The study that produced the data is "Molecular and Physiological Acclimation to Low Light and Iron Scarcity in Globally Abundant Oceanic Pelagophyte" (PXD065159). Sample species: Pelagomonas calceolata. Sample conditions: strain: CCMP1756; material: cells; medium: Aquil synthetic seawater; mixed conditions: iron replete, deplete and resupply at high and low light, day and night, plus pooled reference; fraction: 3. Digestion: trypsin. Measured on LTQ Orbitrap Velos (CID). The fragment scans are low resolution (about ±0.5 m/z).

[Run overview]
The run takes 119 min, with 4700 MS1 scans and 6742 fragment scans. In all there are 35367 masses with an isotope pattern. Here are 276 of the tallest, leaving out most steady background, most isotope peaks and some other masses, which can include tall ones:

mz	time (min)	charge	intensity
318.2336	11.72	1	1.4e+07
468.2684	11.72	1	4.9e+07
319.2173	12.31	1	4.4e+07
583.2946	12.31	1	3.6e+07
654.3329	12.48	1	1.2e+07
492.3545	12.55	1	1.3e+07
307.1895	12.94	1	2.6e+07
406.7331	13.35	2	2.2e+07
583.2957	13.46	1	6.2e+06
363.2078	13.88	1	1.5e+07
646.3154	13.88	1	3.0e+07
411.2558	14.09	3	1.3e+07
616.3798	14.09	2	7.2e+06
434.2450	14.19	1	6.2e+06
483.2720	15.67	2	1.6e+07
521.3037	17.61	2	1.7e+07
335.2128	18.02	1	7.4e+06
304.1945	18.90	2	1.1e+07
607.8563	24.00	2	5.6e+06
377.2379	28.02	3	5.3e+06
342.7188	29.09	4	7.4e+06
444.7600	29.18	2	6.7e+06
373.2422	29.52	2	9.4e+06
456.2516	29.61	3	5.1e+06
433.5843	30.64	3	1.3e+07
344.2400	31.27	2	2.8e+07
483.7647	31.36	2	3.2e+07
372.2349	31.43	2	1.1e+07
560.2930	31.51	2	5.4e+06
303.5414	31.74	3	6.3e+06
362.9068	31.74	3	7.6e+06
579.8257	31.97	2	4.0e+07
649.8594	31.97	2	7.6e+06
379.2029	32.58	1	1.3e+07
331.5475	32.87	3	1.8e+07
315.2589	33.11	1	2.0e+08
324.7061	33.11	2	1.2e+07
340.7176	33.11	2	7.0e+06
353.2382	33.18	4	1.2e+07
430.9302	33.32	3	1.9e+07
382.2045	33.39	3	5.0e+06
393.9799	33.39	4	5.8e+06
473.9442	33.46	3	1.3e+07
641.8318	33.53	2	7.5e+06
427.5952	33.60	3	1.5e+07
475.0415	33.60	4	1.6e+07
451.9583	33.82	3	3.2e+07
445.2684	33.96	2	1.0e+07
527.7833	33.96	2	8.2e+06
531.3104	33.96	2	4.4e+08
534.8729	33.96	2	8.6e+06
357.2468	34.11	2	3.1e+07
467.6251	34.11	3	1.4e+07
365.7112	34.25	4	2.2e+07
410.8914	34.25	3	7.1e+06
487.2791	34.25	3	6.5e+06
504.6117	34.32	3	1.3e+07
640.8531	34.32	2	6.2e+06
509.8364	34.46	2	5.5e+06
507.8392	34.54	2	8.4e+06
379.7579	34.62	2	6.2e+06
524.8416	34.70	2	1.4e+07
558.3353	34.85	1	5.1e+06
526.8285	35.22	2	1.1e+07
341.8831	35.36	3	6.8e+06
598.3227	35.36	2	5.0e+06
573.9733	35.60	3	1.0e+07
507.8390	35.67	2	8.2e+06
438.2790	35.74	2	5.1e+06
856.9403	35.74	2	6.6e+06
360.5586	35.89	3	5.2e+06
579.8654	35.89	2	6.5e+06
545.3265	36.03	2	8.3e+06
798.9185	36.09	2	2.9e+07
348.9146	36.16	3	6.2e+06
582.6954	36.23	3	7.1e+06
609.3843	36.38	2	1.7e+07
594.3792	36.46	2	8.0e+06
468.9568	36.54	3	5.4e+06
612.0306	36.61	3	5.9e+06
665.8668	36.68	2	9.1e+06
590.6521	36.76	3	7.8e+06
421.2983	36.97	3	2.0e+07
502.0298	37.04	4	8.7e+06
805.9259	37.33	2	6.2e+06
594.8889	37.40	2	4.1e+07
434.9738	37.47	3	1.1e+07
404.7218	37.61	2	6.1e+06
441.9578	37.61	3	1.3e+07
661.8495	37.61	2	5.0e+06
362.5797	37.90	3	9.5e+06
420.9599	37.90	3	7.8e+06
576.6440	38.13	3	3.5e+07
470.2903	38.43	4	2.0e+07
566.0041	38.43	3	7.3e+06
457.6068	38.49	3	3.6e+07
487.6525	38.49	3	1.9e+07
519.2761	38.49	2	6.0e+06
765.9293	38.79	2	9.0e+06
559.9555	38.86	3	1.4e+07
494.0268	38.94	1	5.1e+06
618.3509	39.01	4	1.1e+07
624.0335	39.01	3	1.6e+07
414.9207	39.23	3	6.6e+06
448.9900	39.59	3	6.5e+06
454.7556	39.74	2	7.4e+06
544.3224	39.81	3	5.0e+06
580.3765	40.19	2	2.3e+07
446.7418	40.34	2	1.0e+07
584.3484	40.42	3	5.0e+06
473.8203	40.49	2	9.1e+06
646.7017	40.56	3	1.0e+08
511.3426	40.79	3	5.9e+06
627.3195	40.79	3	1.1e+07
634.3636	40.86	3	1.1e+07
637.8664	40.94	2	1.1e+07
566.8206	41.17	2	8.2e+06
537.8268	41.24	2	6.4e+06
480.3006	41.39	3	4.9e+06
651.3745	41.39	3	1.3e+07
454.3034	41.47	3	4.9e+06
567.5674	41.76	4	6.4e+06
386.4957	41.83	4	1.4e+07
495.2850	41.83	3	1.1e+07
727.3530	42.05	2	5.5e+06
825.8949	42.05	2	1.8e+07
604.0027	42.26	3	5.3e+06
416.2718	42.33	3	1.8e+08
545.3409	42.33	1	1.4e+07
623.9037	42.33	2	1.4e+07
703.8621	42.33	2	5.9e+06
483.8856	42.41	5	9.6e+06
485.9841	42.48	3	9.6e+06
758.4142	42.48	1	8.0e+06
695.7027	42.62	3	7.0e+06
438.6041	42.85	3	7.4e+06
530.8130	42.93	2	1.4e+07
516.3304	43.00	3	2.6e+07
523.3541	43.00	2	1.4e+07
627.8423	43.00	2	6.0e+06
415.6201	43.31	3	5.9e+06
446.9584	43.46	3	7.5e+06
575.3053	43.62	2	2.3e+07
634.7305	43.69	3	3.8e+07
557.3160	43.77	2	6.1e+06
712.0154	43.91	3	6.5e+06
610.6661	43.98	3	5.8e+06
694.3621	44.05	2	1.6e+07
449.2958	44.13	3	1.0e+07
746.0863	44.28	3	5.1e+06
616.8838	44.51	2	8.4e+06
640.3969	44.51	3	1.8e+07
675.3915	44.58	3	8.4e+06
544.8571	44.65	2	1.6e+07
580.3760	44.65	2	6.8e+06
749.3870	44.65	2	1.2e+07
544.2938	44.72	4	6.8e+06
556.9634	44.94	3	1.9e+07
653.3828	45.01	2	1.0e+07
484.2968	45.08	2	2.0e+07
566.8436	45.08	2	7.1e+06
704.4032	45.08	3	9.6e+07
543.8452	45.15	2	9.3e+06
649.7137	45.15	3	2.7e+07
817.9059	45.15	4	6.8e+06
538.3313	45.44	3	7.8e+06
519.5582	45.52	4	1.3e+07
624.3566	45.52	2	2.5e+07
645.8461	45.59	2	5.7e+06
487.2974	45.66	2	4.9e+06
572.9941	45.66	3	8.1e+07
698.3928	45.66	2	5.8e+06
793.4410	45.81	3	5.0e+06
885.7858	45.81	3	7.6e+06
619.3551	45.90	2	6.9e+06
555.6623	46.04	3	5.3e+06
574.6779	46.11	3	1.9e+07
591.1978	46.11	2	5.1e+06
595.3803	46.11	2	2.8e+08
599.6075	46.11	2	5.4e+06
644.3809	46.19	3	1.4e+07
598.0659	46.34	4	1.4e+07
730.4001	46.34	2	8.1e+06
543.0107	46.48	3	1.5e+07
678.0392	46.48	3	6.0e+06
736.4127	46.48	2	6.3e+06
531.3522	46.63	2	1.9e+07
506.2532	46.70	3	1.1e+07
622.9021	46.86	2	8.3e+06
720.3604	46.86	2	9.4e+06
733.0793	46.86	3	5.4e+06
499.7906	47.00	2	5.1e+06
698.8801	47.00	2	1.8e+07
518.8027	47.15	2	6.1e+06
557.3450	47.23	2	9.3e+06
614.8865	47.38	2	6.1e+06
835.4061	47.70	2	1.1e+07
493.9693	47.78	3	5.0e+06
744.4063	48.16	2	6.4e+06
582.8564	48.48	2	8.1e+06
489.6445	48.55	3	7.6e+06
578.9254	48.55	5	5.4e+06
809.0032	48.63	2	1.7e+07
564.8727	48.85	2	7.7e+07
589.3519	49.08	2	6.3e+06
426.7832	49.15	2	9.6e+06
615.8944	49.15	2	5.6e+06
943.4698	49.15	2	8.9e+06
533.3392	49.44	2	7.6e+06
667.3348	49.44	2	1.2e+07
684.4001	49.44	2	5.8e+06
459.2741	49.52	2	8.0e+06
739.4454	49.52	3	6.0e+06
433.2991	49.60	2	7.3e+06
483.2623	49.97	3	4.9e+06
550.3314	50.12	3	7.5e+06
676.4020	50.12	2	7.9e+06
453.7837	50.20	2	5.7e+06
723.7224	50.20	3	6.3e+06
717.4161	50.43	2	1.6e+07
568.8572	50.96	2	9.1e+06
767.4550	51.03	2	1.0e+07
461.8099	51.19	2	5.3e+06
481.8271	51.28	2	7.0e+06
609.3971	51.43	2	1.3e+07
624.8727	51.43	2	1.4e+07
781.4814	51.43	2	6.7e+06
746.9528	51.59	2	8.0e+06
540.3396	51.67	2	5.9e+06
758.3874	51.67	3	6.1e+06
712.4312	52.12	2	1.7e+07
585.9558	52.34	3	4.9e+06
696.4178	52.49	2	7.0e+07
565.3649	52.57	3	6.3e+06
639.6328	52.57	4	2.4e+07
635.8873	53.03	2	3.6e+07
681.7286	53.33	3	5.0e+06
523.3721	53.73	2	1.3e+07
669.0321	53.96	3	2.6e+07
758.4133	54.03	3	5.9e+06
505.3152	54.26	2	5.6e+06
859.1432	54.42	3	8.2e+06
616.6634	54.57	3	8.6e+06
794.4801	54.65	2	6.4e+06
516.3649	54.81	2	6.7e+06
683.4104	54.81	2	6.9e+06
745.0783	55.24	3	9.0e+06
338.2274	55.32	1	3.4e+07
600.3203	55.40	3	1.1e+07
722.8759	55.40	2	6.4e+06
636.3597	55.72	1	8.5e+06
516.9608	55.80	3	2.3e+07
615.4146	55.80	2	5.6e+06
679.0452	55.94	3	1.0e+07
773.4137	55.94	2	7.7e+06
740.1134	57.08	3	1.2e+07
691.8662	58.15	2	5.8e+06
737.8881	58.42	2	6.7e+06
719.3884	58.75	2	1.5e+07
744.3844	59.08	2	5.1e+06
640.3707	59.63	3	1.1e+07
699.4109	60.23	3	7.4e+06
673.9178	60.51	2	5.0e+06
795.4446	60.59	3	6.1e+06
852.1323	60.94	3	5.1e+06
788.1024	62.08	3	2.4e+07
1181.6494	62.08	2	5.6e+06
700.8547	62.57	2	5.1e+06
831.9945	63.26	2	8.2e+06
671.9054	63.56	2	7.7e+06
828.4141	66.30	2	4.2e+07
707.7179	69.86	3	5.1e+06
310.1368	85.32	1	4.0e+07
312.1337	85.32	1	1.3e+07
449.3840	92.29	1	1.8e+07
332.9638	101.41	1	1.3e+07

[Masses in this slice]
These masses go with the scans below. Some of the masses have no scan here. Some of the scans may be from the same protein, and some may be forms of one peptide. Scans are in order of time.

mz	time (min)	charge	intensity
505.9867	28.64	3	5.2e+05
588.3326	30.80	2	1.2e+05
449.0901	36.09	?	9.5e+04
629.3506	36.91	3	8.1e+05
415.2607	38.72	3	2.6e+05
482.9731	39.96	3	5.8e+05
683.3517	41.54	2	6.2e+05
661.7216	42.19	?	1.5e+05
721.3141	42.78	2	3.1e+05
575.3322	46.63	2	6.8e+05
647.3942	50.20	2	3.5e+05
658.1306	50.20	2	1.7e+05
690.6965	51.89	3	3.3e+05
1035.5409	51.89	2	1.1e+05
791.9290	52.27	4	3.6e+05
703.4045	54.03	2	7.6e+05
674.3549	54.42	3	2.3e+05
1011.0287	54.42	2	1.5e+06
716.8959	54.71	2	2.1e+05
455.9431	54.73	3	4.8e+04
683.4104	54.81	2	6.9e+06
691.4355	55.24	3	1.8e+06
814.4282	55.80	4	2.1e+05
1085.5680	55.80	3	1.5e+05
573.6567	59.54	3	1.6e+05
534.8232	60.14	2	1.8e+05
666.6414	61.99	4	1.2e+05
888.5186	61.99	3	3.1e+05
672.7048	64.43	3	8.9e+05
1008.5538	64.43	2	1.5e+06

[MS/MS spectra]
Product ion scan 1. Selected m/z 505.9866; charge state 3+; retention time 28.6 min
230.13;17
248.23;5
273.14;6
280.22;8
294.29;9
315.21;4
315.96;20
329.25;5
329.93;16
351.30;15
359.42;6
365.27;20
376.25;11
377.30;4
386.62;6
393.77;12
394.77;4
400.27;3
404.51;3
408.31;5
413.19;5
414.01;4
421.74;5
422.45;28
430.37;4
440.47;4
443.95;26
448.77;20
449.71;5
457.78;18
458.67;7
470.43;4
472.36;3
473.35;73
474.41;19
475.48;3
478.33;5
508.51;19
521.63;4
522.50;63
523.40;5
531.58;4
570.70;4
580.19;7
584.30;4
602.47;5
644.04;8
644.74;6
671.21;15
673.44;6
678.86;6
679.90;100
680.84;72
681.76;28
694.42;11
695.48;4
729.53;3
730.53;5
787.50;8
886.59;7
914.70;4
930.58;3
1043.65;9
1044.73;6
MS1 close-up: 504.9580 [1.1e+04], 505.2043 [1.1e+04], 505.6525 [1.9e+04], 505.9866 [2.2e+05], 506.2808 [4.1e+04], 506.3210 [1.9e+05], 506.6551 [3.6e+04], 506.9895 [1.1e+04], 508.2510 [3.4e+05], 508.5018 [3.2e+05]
Labelled peaks:
376.25 y1
473.35 y2
602.47 y3
673.44 y4
730.53 y5
787.50 y6
294.29 b1^2+
329.93 b2^2+
729.53 b3
365.27 b3^2+
393.77 b4^2+
422.45 b5^2+
914.70 b6
457.78 b6^2+
1043.65 b7
522.50 b7^2+
448.77 b6-H2O^2+
377.30 y1 iso1
474.41 y2 iso1
1044.73 b7 iso1
Plausible peptides:
1. (tmt)-K(tmt)AAGGAEPK(tmt) [0.99]

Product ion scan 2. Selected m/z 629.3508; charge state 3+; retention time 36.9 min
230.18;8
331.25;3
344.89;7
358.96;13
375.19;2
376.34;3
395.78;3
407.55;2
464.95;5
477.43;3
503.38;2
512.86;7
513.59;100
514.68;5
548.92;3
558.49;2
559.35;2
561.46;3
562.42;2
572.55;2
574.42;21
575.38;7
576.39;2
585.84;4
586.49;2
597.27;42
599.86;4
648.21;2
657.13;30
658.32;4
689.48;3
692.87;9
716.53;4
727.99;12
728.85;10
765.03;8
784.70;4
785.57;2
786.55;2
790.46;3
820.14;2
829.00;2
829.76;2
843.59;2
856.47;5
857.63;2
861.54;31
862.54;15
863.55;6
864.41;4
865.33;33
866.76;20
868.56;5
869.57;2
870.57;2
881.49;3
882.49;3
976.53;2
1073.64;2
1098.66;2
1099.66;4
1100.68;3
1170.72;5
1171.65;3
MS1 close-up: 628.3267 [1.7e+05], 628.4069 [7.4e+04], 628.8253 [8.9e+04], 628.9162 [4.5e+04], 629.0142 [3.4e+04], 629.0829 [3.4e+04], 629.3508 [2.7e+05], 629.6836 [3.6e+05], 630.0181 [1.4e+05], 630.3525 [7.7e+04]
Labelled peaks:
503.38 y5
574.42 y6
689.48 y7
790.46 y8
395.78 y8^2+
861.54 y9
976.53 y10
1073.64 y11
1170.72 y12
585.84 y12^2+
716.53 b2
358.96 b2^2+
513.59 b5^2+
548.92 b6^2+
657.13 b8^2+
692.87 b9^2+
727.99 b10^2+
784.70 b11^2+
331.25 a1
575.38 y6 iso1
862.54 y9 iso1
1171.65 y12 iso1
Plausible peptides:
1. (tmt)-EK(tmt)PPDATDAAISGR [0.99]

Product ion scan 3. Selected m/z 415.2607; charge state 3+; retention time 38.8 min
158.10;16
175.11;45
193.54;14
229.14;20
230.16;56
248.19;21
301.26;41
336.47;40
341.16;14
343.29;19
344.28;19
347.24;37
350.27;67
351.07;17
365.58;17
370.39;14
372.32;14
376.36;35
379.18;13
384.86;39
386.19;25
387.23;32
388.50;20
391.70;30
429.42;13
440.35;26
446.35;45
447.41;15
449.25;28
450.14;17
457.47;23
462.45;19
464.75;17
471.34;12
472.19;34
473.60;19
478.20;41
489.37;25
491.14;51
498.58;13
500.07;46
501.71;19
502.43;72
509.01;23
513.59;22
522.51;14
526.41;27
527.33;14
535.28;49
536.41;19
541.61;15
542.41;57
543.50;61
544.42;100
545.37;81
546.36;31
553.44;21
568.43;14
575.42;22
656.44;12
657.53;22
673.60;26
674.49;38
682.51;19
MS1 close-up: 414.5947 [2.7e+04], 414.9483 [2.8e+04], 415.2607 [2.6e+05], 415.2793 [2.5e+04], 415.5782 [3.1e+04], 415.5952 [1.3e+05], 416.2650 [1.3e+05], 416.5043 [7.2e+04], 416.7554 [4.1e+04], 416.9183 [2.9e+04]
Labelled peaks:
175.11 y1
347.24 y3
446.35 y4
674.49 y6
350.27 b4^2+
449.25 b6^2+
500.07 b7^2+
535.28 b8^2+
158.10 y1-NH3
553.44 b3-NH3
542.41 a3
229.14 y2-NH3 or b2^2+
440.35 b2-NH3 or b6-H2O^2+
447.41 y4 iso1
Plausible peptides:
1. (tmt)-RALEVVTAR [0.99]

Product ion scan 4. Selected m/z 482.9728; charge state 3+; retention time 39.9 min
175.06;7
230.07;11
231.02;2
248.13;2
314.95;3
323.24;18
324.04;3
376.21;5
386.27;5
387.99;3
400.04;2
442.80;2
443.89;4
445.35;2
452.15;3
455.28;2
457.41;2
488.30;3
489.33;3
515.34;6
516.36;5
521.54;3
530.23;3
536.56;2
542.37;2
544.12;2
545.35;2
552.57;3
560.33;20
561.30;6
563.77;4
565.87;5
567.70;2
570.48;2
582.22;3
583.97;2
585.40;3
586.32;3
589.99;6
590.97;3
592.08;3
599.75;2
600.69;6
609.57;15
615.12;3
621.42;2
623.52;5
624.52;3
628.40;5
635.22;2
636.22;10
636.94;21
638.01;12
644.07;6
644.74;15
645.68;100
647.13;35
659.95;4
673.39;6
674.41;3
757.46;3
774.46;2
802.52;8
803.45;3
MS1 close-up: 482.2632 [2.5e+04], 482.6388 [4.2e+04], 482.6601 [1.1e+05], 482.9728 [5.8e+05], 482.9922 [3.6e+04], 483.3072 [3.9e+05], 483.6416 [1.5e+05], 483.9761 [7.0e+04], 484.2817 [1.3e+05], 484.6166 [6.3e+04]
Labelled peaks:
175.06 y1
645.68 y3
323.24 y3^2+
774.46 y4
489.33 b3
560.33 b4
673.39 b5
802.52 b6
636.94 b8^2+
561.30 b4 iso1
674.41 b5 iso1
803.45 b6 iso1
Plausible peptides:
1. (tmt)-SATALEIK(tmt)R [0.99]

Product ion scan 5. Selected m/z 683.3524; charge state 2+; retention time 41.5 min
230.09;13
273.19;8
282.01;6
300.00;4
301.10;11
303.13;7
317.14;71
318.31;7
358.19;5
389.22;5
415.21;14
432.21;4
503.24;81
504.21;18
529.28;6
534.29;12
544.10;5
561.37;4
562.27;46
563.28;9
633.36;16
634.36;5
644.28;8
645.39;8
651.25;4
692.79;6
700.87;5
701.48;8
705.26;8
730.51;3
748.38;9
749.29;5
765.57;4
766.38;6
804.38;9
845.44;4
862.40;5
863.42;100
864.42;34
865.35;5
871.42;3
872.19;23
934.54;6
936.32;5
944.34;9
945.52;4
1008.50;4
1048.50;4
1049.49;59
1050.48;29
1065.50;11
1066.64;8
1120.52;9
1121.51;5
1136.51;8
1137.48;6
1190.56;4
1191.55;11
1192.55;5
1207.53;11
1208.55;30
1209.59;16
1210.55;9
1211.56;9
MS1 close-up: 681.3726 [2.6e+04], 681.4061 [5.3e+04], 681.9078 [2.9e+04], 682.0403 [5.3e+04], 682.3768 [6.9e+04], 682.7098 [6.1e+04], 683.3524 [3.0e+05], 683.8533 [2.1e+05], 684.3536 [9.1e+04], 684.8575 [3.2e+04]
Labelled peaks:
317.14 y3
432.21 y4
503.24 y5
705.26 y7
804.38 y8
1008.50 y10
1065.50 y11
301.10 b1
358.19 b2
415.21 b3
562.27 b4
748.38 b6
863.42 b7
934.54 b8
1049.49 b9
1120.52 b10
1191.55 b11
1048.50 y11-NH3
644.28 b5-NH3
730.51 b6-H2O
845.44 b7-H2O
273.19 a1
534.29 a4
633.36 a5
504.21 y5 iso1
563.28 b4 iso1
749.29 b6 iso1
864.42 b7 iso1
1050.48 b9 iso1
1066.64 y11 iso1
1121.51 b10 iso1
1192.55 b11 iso1
Plausible peptides:
1. (tmt)-AGGFVSDADAAR [0.99]

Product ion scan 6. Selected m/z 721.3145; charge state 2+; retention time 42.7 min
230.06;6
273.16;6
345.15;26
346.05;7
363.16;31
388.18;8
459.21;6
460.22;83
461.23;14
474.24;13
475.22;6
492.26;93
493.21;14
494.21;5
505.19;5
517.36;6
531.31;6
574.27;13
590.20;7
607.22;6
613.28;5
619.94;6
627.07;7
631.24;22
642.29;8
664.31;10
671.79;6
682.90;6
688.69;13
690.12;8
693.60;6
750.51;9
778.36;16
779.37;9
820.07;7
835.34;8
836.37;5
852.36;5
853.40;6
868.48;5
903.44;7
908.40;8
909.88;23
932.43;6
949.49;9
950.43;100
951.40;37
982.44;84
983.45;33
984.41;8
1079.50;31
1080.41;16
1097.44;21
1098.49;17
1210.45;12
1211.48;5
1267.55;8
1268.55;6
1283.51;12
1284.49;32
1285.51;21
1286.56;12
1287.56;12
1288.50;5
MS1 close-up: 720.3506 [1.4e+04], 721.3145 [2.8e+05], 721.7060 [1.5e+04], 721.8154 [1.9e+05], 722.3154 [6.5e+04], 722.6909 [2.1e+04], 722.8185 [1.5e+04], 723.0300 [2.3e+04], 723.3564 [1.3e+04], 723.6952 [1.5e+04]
Labelled peaks:
363.16 y3
492.26 y4
607.22 y5
664.31 y6
868.48 y8
982.44 y10
1097.44 y11
345.15 b1
460.22 b2
517.36 b3
574.27 b4
631.24 b5
778.36 b6
835.34 b7
950.43 b8
1079.50 b9
1210.45 b10
1267.55 b11
474.24 y4-H2O
590.20 y5-NH3
908.40 y9-NH3
613.28 b5-H2O
932.43 b8-H2O
461.23 b2 iso1
493.21 y4 iso1
779.37 b6 iso1
836.37 b7 iso1
951.40 b8 iso1
983.45 y10 iso1
1098.49 y11 iso1
1211.48 b10 iso1
1268.55 b11 iso1
Plausible peptides:
1. (tmt)-DDGGGFGDEMGR [0.99]

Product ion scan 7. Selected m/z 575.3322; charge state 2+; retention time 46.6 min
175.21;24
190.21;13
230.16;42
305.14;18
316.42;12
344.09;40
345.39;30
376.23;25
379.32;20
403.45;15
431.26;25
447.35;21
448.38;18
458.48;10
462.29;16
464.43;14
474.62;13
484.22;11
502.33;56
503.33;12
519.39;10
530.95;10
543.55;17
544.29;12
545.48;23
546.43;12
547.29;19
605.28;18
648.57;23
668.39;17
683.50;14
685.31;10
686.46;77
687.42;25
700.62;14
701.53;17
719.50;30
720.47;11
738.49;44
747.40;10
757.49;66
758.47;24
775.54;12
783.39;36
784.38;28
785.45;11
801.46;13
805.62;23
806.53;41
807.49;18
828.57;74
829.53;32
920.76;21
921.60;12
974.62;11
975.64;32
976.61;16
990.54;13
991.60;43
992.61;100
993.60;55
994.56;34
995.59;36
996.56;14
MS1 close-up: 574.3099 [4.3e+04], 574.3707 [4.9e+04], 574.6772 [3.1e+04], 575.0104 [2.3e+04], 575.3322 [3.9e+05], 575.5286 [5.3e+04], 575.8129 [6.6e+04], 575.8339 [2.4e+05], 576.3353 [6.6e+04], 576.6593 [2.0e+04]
Labelled peaks:
175.21 y1
464.43 y4
648.57 y6
719.50 y7
806.53 y8
431.26 b2
502.33 b3
686.46 b5
757.49 b6
828.57 b7
975.64 b8
376.23 y3-NH3
668.39 b5-H2O
503.33 b3 iso1
687.42 b5 iso1
720.47 y7 iso1
758.47 b6 iso1
807.49 y8 iso1
829.53 b7 iso1
976.61 b8 iso1
Plausible peptides:
1. (tmt)-NSAALAAFR [0.99]

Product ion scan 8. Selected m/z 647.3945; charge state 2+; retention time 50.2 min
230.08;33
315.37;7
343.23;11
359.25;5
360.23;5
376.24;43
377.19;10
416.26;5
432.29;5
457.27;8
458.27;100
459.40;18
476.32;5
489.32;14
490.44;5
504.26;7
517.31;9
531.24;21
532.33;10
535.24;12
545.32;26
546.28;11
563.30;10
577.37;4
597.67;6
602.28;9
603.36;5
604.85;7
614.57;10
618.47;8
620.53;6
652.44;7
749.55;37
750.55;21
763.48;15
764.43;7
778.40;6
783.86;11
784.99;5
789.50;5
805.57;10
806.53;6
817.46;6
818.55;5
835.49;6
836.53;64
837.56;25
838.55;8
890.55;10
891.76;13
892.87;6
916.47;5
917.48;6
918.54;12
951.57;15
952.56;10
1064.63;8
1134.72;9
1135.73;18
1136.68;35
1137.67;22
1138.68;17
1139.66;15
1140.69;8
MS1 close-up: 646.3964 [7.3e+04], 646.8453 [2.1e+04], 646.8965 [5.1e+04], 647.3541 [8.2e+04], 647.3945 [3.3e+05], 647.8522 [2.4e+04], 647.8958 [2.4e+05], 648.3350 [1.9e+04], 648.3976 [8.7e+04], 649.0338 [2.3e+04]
Labelled peaks:
376.24 y1
489.32 y2
652.44 y3
749.55 y4
836.53 y5
951.57 y6
476.32 y6^2+
343.23 b1
458.27 b2
545.32 b3
805.57 b5
918.54 b6
359.25 y1-NH3
315.37 a1
517.31 a3
890.55 a6
377.19 y1 iso1
459.40 b2 iso1
490.44 y2 iso1
546.28 b3 iso1
750.55 y4 iso1
806.53 b5 iso1
837.56 y5 iso1
952.56 y6 iso1
Plausible peptides:
1. (tmt)-LDSPYIK(tmt) [0.95]

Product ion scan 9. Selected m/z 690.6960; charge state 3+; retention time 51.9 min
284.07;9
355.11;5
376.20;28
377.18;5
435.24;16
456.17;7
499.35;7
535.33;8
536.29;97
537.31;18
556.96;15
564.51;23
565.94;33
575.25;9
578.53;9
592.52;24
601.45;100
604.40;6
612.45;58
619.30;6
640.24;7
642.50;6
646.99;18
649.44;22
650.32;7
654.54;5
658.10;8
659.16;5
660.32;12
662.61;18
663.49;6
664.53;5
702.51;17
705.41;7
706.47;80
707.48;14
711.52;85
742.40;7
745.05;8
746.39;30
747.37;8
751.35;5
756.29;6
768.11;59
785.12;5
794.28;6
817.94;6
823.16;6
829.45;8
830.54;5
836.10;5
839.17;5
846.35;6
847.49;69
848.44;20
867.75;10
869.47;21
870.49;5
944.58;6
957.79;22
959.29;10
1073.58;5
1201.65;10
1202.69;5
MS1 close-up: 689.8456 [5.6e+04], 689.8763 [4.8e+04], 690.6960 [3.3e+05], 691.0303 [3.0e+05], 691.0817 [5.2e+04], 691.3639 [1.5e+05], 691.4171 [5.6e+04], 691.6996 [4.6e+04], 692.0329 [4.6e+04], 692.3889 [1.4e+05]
Labelled peaks:
376.20 y1
536.29 y2
649.44 y3
706.47 y4
869.47 y5
435.24 y5^2+
499.35 y7^2+
612.45 y9^2+
604.40 b3
746.39 b5
847.49 b6
944.58 b7
1073.58 b8
565.94 b9^2+
1201.65 b10
601.45 b10^2+
711.52 b12^2+
768.11 b13^2+
829.45 b6-H2O
556.96 b9-H2O^2+
592.52 b10-H2O^2+
702.51 b12-H2O^2+
377.18 y1 iso1
650.32 y3 iso1
707.48 y4 iso1
747.37 b5 iso1
848.44 b6 iso1
870.49 y5 iso1
1202.69 b10 iso1
Plausible peptides:
1. (tmt)-IC(cam)TAATPEGAYGLC(cam)K(tmt) [0.99]

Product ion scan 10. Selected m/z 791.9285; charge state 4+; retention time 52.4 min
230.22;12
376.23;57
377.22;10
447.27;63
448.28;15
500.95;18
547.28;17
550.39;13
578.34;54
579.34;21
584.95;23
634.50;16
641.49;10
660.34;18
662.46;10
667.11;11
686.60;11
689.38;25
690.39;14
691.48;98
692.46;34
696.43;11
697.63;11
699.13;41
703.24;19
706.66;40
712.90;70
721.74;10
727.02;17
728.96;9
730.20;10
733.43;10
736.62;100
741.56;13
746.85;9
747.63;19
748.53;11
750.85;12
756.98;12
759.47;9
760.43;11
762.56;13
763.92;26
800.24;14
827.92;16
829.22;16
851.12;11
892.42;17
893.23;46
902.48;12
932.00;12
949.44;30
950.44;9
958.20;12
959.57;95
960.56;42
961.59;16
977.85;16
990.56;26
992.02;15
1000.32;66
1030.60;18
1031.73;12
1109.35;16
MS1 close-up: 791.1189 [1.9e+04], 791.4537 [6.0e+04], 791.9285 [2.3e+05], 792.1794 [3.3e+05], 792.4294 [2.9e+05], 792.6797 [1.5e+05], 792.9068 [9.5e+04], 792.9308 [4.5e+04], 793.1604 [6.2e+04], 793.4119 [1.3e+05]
Labelled peaks:
376.23 y1
634.50 y3
959.57 y6
1030.60 y7
691.48 y10^2+
686.60 b2
500.95 b5^2+
641.49 b8^2+
699.13 b9^2+
827.92 b11^2+
892.42 b12^2+
949.44 b13^2+
747.63 y4 or y11-NH3^2+
377.22 y1 iso1
960.56 y6 iso1
1031.73 y7 iso1
Plausible peptides:
1. (tmt)-VK(tmt)AENPALDEEELTHAPDLEEK(tmt) [0.99]

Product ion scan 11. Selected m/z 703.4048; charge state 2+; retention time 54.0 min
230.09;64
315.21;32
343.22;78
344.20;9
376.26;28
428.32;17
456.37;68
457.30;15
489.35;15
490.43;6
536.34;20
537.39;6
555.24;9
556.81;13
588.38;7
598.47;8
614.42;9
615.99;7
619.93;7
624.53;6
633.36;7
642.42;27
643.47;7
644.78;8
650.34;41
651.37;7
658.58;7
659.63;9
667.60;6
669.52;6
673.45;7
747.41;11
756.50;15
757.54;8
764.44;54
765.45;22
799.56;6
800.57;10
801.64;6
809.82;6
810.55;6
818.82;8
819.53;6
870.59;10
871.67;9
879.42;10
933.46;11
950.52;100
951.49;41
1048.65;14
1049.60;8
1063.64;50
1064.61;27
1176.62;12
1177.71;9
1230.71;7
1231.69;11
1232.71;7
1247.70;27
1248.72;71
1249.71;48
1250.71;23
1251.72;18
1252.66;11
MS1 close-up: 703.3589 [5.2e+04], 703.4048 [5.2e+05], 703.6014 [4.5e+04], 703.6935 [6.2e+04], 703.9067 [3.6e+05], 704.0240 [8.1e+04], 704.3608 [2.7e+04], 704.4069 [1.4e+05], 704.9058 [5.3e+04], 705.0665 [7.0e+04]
Labelled peaks:
376.26 y1
536.34 y2
650.34 y3
764.44 y4
950.52 y5
1063.64 y6
343.22 b1
456.37 b2
642.42 b3
756.50 b4
870.59 b5
633.36 y3-NH3
747.41 y4-NH3
933.46 y5-NH3
624.53 b3-H2O
315.21 a1
428.32 a2
614.42 a3
457.30 b2 iso1
537.39 y2 iso1
643.47 b3 iso1
651.37 y3 iso1
757.54 b4 iso1
765.45 y4 iso1
951.49 y5 iso1
1064.61 y6 iso1
Plausible peptides:
1. (tmt)-LIWNNC(cam)K(tmt) [0.99]

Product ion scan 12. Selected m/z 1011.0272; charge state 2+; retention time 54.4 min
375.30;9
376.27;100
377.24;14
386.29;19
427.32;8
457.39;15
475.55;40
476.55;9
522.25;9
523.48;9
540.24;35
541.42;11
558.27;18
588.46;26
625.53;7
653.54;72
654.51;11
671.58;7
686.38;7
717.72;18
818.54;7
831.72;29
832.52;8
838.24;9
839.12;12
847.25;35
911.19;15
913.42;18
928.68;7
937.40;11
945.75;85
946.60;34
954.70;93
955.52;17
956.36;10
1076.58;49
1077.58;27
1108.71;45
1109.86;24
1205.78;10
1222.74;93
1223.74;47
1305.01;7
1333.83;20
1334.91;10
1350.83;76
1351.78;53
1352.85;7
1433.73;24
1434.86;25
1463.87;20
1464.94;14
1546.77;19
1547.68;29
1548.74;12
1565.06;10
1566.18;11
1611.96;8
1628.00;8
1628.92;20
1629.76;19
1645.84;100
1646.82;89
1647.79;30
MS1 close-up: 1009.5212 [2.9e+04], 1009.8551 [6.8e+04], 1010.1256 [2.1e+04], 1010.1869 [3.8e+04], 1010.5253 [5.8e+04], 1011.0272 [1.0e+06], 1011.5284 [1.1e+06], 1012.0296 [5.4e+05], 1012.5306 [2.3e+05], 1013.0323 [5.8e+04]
Labelled peaks:
376.27 y1
475.55 y2
588.46 y3
831.72 y5
945.75 y6
1108.71 y7
1222.74 y8
1350.83 y9
1463.87 y10
1565.06 y11
818.54 y12^2+
847.25 y13^2+
911.19 y14^2+
954.70 y15^2+
386.29 b4
558.27 b6
671.58 b7
913.42 b9
1076.58 b10
1433.73 b13
1546.77 b14
1645.84 b15
928.68 y6-NH3
1205.78 y8-NH3
1333.83 y9-NH3
540.24 b6-H2O
1628.00 b15-H2O
1628.92 b15-NH3
457.39 y2-H2O or b5
377.24 y1 iso1
476.55 y2 iso1
541.42 b6-H2O iso1
946.60 y6 iso1
1077.58 b10 iso1
1109.86 y7 iso1
1223.74 y8 iso1
1334.91 y9-NH3 iso1
1351.78 y9 iso1
1434.86 b13 iso1
1464.94 y10 iso1
1566.18 y11 iso1
1629.76 b15-NH3 iso1
1646.82 b15 iso1
Plausible peptides:
1. (ac)-ASQGATLQNYNNELVK(tmt) [0.99]

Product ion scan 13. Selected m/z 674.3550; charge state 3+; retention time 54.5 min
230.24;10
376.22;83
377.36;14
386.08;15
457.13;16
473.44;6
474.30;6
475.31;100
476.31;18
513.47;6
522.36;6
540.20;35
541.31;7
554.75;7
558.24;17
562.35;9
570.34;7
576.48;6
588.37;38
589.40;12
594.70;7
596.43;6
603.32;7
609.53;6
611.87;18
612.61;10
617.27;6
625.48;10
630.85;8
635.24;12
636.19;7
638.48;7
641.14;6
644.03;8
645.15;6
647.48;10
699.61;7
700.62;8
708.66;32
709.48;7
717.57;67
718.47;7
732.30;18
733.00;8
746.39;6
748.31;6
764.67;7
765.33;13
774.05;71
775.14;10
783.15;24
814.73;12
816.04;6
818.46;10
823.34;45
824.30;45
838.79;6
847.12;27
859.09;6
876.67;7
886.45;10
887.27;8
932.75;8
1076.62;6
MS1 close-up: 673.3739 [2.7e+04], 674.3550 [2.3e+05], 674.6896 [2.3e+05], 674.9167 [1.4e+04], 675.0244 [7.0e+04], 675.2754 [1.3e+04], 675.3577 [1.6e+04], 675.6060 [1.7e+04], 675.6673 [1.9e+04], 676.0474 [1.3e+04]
The same neutral mass as scan 12, at another charge and at about the same time. Shared peaks include that scan's b4, b6, y1, y2, y3, y12^2+ and y13^2+.
Labelled peaks:
376.22 y1
475.31 y2
588.37 y3
554.75 y7^2+
611.87 y8^2+
732.30 y10^2+
783.15 y11^2+
818.46 y12^2+
847.12 y13^2+
386.08 b4
457.13 b5
558.24 b6
774.05 b14^2+
823.34 b15^2+
570.34 y3-H2O
540.20 b6-H2O
717.57 y4 or b13^2+
765.33 b14-H2O^2+ or b14-NH3^2+
377.36 y1 iso1
476.31 y2 iso1
541.31 b6-H2O iso1
589.40 y3 iso1
Plausible peptides:
1. (ac)-ASQGATLQNYNNELVK(tmt) [0.99]

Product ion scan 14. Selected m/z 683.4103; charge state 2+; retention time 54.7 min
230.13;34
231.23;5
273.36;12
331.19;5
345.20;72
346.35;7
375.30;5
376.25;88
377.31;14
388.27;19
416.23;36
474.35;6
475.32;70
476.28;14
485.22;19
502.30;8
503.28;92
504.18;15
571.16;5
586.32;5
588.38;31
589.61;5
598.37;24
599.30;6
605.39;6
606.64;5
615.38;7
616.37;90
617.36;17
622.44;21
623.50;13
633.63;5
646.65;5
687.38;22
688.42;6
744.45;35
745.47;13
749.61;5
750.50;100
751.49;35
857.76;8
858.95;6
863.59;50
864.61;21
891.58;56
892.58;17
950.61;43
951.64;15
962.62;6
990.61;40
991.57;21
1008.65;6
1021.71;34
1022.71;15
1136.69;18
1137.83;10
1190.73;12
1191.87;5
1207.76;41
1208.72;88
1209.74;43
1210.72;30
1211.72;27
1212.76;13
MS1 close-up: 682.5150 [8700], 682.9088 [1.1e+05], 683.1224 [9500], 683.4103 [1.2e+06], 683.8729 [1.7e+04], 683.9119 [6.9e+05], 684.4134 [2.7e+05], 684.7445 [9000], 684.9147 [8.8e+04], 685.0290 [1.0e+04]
Labelled peaks:
376.25 y1
622.44 y3
750.50 y5
863.59 y6
950.61 y7
1021.71 y8
345.20 b1
416.23 b2
503.28 b3
616.37 b4
687.38 b5
744.45 b6
891.58 b7
990.61 b8
605.39 y3-NH3
502.30 y8-H2O^2+
485.22 b3-H2O
598.37 b4-H2O
388.27 a2
962.62 a8
475.32 y2 or a3
377.31 y1 iso1
504.18 b3 iso1
599.30 b4-H2O iso1
617.36 b4 iso1
688.42 b5 iso1
745.47 b6 iso1
751.49 y5 iso1
864.61 y6 iso1
892.58 b7 iso1
951.64 y7 iso1
991.57 b8 iso1
1022.71 y8 iso1
Plausible peptides:
1. (tmt)-DASLAGFVK(tmt) [0.99]

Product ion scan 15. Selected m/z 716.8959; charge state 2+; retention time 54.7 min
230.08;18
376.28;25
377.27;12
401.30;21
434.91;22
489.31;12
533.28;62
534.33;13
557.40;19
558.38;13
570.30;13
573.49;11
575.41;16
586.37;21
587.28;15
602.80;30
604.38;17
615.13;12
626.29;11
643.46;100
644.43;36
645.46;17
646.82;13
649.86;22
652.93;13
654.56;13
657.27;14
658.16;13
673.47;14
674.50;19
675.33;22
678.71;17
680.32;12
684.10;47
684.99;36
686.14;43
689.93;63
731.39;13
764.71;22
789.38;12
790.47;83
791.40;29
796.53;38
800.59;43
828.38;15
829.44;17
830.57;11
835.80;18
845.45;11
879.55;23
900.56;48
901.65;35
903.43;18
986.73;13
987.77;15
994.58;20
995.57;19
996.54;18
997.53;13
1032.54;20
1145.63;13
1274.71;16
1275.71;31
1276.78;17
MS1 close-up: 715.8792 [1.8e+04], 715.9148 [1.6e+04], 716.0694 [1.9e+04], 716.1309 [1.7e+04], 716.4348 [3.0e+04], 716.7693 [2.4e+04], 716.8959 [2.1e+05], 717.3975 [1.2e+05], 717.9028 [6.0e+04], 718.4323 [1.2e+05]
Labelled peaks:
401.30 y3
643.46 y5
829.44 y7
900.56 y8
533.28 b3
604.38 b4
675.33 b5
790.47 b6
903.43 b7
1032.54 b8
1145.63 b9
586.37 b4-H2O
534.33 b3 iso1
644.43 y5 iso1
791.40 b6 iso1
830.57 y7 iso1
Plausible peptides:
1. (tmt)-STDAADLELLR [0.99]

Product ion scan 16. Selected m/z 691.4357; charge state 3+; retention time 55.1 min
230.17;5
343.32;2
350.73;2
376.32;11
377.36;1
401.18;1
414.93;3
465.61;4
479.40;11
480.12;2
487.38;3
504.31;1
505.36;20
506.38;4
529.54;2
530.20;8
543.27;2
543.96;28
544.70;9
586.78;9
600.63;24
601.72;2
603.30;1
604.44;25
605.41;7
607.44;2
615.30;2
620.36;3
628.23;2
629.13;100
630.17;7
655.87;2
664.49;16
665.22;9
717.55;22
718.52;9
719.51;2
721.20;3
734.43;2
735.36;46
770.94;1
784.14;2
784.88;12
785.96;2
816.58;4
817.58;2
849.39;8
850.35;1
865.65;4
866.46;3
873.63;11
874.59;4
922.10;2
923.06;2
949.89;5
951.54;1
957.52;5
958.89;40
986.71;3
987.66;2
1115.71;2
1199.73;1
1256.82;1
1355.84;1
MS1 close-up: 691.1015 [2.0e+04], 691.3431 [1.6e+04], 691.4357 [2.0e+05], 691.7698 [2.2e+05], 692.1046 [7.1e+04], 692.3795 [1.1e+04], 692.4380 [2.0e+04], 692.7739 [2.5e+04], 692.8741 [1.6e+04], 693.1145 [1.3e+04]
Labelled peaks:
376.32 y1
505.36 y2
604.44 y3
717.55 y4
816.58 y5
873.63 y6
986.71 y7
1115.71 y8
865.65 y11^2+
343.32 b1
414.93 b3^2+
957.52 b4
479.40 b4^2+
543.96 b5^2+
600.63 b6^2+
1256.82 b7
629.13 b7^2+
1355.84 b8
735.36 b9^2+
784.88 b10^2+
849.39 b11^2+
487.38 y2-H2O
377.36 y1 iso1
506.38 y2 iso1
605.41 y3 iso1
718.52 y4 iso1
817.58 y5 iso1
874.59 y6 iso1
987.66 y7 iso1
Plausible peptides:
1. (tmt)-IK(tmt)QEELGVLVEK(tmt) [0.99]

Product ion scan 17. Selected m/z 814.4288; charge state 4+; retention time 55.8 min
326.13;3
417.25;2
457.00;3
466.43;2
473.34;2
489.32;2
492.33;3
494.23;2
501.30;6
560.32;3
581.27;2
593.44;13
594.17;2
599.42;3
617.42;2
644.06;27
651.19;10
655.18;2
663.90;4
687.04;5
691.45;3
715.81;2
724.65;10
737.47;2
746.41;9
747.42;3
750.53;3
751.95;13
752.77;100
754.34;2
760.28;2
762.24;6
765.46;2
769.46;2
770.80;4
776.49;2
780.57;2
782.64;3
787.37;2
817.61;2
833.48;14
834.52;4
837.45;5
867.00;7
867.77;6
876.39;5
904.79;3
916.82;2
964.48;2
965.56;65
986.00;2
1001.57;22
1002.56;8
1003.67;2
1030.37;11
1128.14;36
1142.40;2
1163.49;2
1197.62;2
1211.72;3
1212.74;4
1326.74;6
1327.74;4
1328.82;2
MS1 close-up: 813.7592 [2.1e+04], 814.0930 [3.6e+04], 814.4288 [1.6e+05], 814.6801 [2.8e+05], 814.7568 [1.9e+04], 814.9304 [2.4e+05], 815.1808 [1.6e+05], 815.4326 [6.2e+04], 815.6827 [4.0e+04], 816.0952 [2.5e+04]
Labelled peaks:
593.44 y9^2+
651.19 y10^2+
724.65 y11^2+
817.61 y13^2+
644.06 y16^3+
1211.72 y21^2+
489.32 b3
560.32 b4
617.42 b5
746.41 b6
833.48 b7
1001.57 b9
1326.74 b12
747.42 b6 iso1
834.52 b7 iso1
1002.56 b9 iso1
1327.74 b12 iso1
Plausible peptides:
1. (tmt)-STAAGESPAPVEPVVEGFDPEEAGIGK(tmt)R [0.99]

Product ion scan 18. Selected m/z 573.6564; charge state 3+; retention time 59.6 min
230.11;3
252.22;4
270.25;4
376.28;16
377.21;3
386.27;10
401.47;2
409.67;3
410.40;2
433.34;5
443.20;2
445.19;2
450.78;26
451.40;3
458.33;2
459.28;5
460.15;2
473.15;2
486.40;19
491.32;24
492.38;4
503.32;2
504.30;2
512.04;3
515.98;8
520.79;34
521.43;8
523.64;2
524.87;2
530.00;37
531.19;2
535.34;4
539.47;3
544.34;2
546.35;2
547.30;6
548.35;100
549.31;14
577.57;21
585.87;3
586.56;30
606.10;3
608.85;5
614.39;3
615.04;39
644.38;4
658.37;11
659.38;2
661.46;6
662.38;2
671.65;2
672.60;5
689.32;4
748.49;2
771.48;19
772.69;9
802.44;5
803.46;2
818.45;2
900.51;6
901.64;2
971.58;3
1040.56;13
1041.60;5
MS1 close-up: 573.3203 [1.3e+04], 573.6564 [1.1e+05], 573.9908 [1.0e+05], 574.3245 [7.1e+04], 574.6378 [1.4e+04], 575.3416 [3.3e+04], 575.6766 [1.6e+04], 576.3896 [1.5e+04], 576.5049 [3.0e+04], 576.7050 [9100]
Labelled peaks:
376.28 y1
491.32 y2
548.35 y3
661.46 y4
748.49 y5
458.33 b2
658.37 b4
771.48 b5
386.27 b5^2+
900.51 b6
450.78 b6^2+
971.58 b7
486.40 b7^2+
530.00 b8^2+
586.56 b9^2+
615.04 b10^2+
644.38 y4-NH3
802.44 y6-NH3
1040.56 b8-H2O
520.79 b8-H2O^2+
577.57 b9-H2O^2+
377.21 y1 iso1
492.38 y2 iso1
549.31 y3 iso1
659.38 b4 iso1
662.38 y4 iso1
803.46 y6-NH3 iso1
901.64 b6 iso1
1041.60 b8-H2O iso1
Plausible peptides:
1. (tmt)-EVEALEASLGDK(tmt) [0.99]

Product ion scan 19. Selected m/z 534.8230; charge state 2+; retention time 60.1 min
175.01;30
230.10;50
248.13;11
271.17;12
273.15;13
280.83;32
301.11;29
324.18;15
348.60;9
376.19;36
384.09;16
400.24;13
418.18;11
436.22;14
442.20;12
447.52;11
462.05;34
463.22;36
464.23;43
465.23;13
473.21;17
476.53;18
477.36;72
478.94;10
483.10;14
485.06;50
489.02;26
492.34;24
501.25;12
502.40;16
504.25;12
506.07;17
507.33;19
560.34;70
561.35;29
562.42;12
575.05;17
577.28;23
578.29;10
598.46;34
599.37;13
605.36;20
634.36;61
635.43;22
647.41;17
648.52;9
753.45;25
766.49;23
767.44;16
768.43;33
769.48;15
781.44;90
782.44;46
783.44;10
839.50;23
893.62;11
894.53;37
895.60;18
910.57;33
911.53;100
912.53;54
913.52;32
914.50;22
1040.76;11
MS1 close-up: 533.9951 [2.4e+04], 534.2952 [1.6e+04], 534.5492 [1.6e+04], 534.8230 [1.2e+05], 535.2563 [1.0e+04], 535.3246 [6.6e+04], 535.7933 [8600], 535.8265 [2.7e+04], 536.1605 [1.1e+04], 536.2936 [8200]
Labelled peaks:
175.01 y1
492.34 y4
605.36 y5
768.43 y6
301.11 b1
464.23 b2
577.28 b3
634.36 b4
781.44 b5
894.53 b6
271.17 y2-NH3
273.15 a1
436.22 a2
753.45 a5
465.23 b2 iso1
578.29 b3 iso1
635.43 b4 iso1
769.48 y6 iso1
782.44 b5 iso1
895.60 b6 iso1
Plausible peptides:
1. (tmt)-AYLGFLR [0.99]

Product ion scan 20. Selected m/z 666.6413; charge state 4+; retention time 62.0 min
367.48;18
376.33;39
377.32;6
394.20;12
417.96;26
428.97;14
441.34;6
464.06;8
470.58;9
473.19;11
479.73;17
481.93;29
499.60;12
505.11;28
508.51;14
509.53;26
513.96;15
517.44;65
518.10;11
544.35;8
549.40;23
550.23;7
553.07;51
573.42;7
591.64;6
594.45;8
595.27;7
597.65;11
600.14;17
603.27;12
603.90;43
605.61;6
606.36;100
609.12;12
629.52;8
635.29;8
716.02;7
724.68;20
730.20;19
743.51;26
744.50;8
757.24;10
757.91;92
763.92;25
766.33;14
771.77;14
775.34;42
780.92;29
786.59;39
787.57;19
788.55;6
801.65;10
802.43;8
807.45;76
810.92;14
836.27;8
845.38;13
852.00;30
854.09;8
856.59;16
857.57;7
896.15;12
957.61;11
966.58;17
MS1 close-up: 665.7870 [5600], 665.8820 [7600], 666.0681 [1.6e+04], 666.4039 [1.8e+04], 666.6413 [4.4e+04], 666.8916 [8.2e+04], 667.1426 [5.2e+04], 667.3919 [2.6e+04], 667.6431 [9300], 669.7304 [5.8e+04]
Labelled peaks:
376.33 y1
367.48 y2^2+
417.96 y3^2+
481.93 y4^2+
553.07 y6^2+
724.68 y9^2+
775.34 y10^2+
854.09 y12^2+
573.42 b3
743.51 b5
856.59 b6
957.61 b7
609.12 b10^2+
517.44 y5^2+ or y10^3+
377.32 y1 iso1
744.50 b5 iso1
857.57 b6 iso1
Plausible peptides:
1. (tmt)-EVDAVITSATELTAAQTK(tmt)K(tmt) [0.99]

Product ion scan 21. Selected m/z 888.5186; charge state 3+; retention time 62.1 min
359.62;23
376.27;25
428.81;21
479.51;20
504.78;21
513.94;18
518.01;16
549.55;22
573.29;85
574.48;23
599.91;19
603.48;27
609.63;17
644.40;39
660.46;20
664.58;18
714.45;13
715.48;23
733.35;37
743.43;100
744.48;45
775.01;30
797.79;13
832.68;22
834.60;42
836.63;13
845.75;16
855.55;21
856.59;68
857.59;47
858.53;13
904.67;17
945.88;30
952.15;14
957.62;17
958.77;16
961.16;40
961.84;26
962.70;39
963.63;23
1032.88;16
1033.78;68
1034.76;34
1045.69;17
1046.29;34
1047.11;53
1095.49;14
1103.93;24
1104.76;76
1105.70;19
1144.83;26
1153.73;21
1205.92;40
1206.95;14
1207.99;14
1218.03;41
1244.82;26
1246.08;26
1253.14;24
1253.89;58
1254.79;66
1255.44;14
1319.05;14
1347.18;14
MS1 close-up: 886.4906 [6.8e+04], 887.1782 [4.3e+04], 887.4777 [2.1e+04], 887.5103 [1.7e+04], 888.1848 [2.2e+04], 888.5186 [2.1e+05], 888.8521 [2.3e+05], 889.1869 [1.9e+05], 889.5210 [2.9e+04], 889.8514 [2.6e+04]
Same neutral mass as scan 20, in a different charge state and at about the same time. Recurring here: scan 20's b3, b5, b6, b7, y1 and y10^2+.
Labelled peaks:
376.27 y1
834.60 y3
962.70 y4
1033.78 y5
1104.76 y6
1205.92 y7
775.01 y10^2+
904.67 y13^2+
961.16 y14^2+
1046.29 y16^2+
1103.93 y17^2+
573.29 b3
644.40 b4
743.43 b5
856.59 b6
957.62 b7
479.51 b7^2+
1144.83 b18^2+
952.15 y14-H2O^2+
549.55 b9-H2O^2+
599.91 b10-H2O^2+
664.58 b11-H2O^2+
603.48 y7^2+ or y13^3+
574.48 b3 iso1
744.48 b5 iso1
857.59 b6 iso1
963.63 y4 iso1
1034.76 y5 iso1
1105.70 y6 iso1
1206.95 y7 iso1
Plausible peptides:
1. (tmt)-EVDAVITSATELTAAQTK(tmt)K(tmt) [0.99]

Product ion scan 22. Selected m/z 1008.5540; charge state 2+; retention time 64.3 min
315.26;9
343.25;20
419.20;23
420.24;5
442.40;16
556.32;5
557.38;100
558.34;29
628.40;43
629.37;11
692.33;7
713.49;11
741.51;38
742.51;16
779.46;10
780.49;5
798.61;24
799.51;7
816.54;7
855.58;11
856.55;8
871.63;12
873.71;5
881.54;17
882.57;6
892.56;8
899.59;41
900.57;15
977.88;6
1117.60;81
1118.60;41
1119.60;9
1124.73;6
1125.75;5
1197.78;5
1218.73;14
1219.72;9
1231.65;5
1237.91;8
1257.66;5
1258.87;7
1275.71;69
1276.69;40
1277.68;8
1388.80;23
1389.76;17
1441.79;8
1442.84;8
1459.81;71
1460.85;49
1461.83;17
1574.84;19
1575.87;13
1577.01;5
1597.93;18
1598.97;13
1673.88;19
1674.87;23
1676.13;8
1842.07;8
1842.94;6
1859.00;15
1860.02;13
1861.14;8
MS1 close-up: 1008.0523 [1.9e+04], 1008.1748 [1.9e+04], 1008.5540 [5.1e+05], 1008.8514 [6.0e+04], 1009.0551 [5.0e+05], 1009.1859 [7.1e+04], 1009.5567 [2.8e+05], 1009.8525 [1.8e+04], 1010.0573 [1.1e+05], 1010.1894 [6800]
Labelled peaks:
419.20 y3
692.33 y6
779.46 y7
892.56 y8
1117.60 y10
1218.73 y11
1275.71 y12
1388.80 y13
1459.81 y14
1574.84 y15
1673.88 y16
343.25 b1
442.40 b2
557.38 b3
628.40 b4
741.51 b5
798.61 b6
899.59 b7
1124.73 b9
1237.91 b10
1597.93 b14
1842.07 b16
1257.66 y12-H2O
1441.79 y14-H2O
881.54 b7-H2O
315.26 a1
713.49 a5
871.63 a7
420.24 y3 iso1
558.34 b3 iso1
629.37 b4 iso1
742.51 b5 iso1
799.51 b6 iso1
900.57 b7 iso1
1118.60 y10 iso1
1125.75 b9 iso1
1219.72 y11 iso1
1276.69 y12 iso1
1389.76 y13 iso1
1460.85 y14 iso1
1575.87 y15 iso1
1598.97 b14 iso1
1674.87 y16 iso1
1842.94 b16 iso1
Plausible peptides:
1. (tmt)-IVDALGTPQLSTGDMLR [0.99]

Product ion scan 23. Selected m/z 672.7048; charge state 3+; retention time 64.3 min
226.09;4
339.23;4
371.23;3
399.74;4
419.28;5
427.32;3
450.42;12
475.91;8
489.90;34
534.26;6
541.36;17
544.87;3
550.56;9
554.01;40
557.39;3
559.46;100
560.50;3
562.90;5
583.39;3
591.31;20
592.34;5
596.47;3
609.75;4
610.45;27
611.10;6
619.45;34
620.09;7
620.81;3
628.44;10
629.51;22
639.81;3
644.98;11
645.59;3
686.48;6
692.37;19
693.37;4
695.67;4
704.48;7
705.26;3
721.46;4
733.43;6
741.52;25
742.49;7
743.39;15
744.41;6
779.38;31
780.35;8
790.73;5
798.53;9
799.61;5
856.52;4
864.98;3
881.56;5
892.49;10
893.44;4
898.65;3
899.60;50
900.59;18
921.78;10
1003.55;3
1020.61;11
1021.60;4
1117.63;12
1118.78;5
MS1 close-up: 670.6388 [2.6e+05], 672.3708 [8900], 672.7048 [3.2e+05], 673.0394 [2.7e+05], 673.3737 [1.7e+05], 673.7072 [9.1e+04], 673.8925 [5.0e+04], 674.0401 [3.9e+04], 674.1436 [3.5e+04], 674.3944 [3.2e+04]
Same neutral mass as scan 22, in a different charge state and at about the same time. Shared peaks include that scan's b5, b6, b7, y3, y6, y7, y8 and y10.
Labelled peaks:
419.28 y3
534.26 y4
591.31 y5
692.37 y6
779.38 y7
892.49 y8
1020.61 y9
1117.63 y10
559.46 y10^2+
557.39 b3
628.44 b4
741.52 b5
798.53 b6
899.60 b7
450.42 b7^2+
562.90 b9^2+
619.45 b10^2+
864.98 b15^2+
921.78 b16^2+
1003.55 y9-NH3
550.56 y10-H2O^2+
629.51 y12-H2O^2+
881.56 b7-H2O
489.90 b8-H2O^2+
554.01 b9-H2O^2+
704.48 b12-H2O^2+
592.34 y5 iso1
693.37 y6 iso1
742.49 b5 iso1
780.35 y7 iso1
893.44 y8 iso1
900.59 b7 iso1
1021.60 y9 iso1
1118.78 y10 iso1
Plausible peptides:
1. (tmt)-IVDALGTPQLSTGDMLR [0.99]

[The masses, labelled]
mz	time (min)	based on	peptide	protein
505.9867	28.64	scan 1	(tmt)-K(tmt)AAGGAEPK(tmt)	Bromo domain-containing protein (A0A8J2WSU6)
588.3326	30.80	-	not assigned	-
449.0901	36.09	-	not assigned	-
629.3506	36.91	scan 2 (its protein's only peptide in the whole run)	(tmt)-EK(tmt)PPDATDAAISGR	thermospermine synthase (A0A7S4ED28) (rests on one peptide)
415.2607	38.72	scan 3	(tmt)-RALEVVTAR	PX domain-containing protein (A0A8J2WT43)
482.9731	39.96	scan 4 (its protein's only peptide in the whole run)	(tmt)-SATALEIK(tmt)R	J domain-containing protein (A0A8J2WF40) (rests on one peptide)
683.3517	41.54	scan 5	(tmt)-AGGFVSDADAAR	PPM-type phosphatase domain-containing protein (A0A8J2T2F0)
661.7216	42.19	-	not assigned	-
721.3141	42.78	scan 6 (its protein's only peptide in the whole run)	(tmt)-DDGGGFGDEMGR	SAP domain-containing protein (A0A7S3ZT26) (rests on one peptide)
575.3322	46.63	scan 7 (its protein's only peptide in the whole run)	(tmt)-NSAALAAFR	COP9 signalosome complex subunit 5 (A0A7S4E5P1) (rests on one peptide)
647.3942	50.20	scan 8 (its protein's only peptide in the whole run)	(tmt)-LDSPYIK(tmt)	nad11 (rests on one peptide)
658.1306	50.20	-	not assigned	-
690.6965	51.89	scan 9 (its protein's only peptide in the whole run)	(tmt)-IC(cam)TAATPEGAYGLC(cam)K(tmt)	Transketolase-like pyrimidine-binding domain-containing protein (A0A8J2SP68) (rests on one peptide)
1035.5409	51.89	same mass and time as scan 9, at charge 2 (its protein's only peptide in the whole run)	(tmt)-IC(cam)TAATPEGAYGLC(cam)K(tmt)	Transketolase-like pyrimidine-binding domain-containing protein (A0A8J2SP68) (rests on one peptide)
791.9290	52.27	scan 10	(tmt)-VK(tmt)AENPALDEEELTHAPDLEEK(tmt)	Bromo domain-containing protein (A0A8J2WSU6)
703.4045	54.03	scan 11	(tmt)-LIWNNC(cam)K(tmt)	Bromo domain-containing protein (A0A8J2WSU6)
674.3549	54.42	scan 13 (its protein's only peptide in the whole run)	(ac)-ASQGATLQNYNNELVK(tmt)	Uncharacterized protein (A0A6U1LWS8) (rests on one peptide)
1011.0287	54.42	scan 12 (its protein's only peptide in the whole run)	(ac)-ASQGATLQNYNNELVK(tmt)	Uncharacterized protein (A0A6U1LWS8) (rests on one peptide)
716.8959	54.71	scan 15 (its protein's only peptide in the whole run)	(tmt)-STDAADLELLR	SAC3/GANP/THP3 conserved domain-containing protein (A0A8J2SXB8) (rests on one peptide)
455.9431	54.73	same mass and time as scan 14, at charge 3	(tmt)-DASLAGFVK(tmt)	ATP synthase subunit O, mitochondrial (A0A8J2S827)
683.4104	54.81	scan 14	(tmt)-DASLAGFVK(tmt)	ATP synthase subunit O, mitochondrial (A0A8J2S827)
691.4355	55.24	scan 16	(tmt)-IK(tmt)QEELGVLVEK(tmt)	Bromo domain-containing protein (A0A8J2WSU6)
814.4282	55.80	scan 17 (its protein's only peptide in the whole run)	(tmt)-STAAGESPAPVEPVVEGFDPEEAGIGK(tmt)R	p-aminobenzoic acid synthase (A0A7S3ZU32) (rests on one peptide)
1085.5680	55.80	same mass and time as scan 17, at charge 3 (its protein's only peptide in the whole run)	(tmt)-STAAGESPAPVEPVVEGFDPEEAGIGK(tmt)R	p-aminobenzoic acid synthase (A0A7S3ZU32) (rests on one peptide)
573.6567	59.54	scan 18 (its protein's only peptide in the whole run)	(tmt)-EVEALEASLGDK(tmt)	Proteasome activator PA28 C-terminal domain-containing protein (A0A6S8UVP6) (rests on one peptide)
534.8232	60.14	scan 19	(tmt)-AYLGFLR	PPM-type phosphatase domain-containing protein (A0A8J2T2F0)
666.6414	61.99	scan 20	(tmt)-EVDAVITSATELTAAQTK(tmt)K(tmt)	ATP synthase subunit O, mitochondrial (A0A8J2S827)
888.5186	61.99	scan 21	(tmt)-EVDAVITSATELTAAQTK(tmt)K(tmt)	ATP synthase subunit O, mitochondrial (A0A8J2S827)
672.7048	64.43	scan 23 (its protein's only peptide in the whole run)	(tmt)-IVDALGTPQLSTGDMLR	Adenylate kinase active site lid domain-containing protein (A0A8J2X4Y9) (rests on one peptide)
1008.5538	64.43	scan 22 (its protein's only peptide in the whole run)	(tmt)-IVDALGTPQLSTGDMLR	Adenylate kinase active site lid domain-containing protein (A0A8J2X4Y9) (rests on one peptide)

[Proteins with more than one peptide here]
- Scans 1, 10, 11 and 16: 4 peptides of Bromo domain-containing protein (PECAL_1P34980, A0A8J2WSU6). These scans cover residues 74-80, 107-128, 138-149 and 199-207 of its 213 residues.
- Scans 5 and 19: 2 peptides of PPM-type phosphatase domain-containing protein (PECAL_6P09210, A0A8J2T2F0). These scans cover residues 194-205 and 351-357 of its 427 residues.
- Scans 14, 20 and 21: 2 peptides of ATP synthase subunit O, mitochondrial (PECAL_2P02970, A0A8J2S827). These scans cover residues 110-118 and 177-195 of its 248 residues.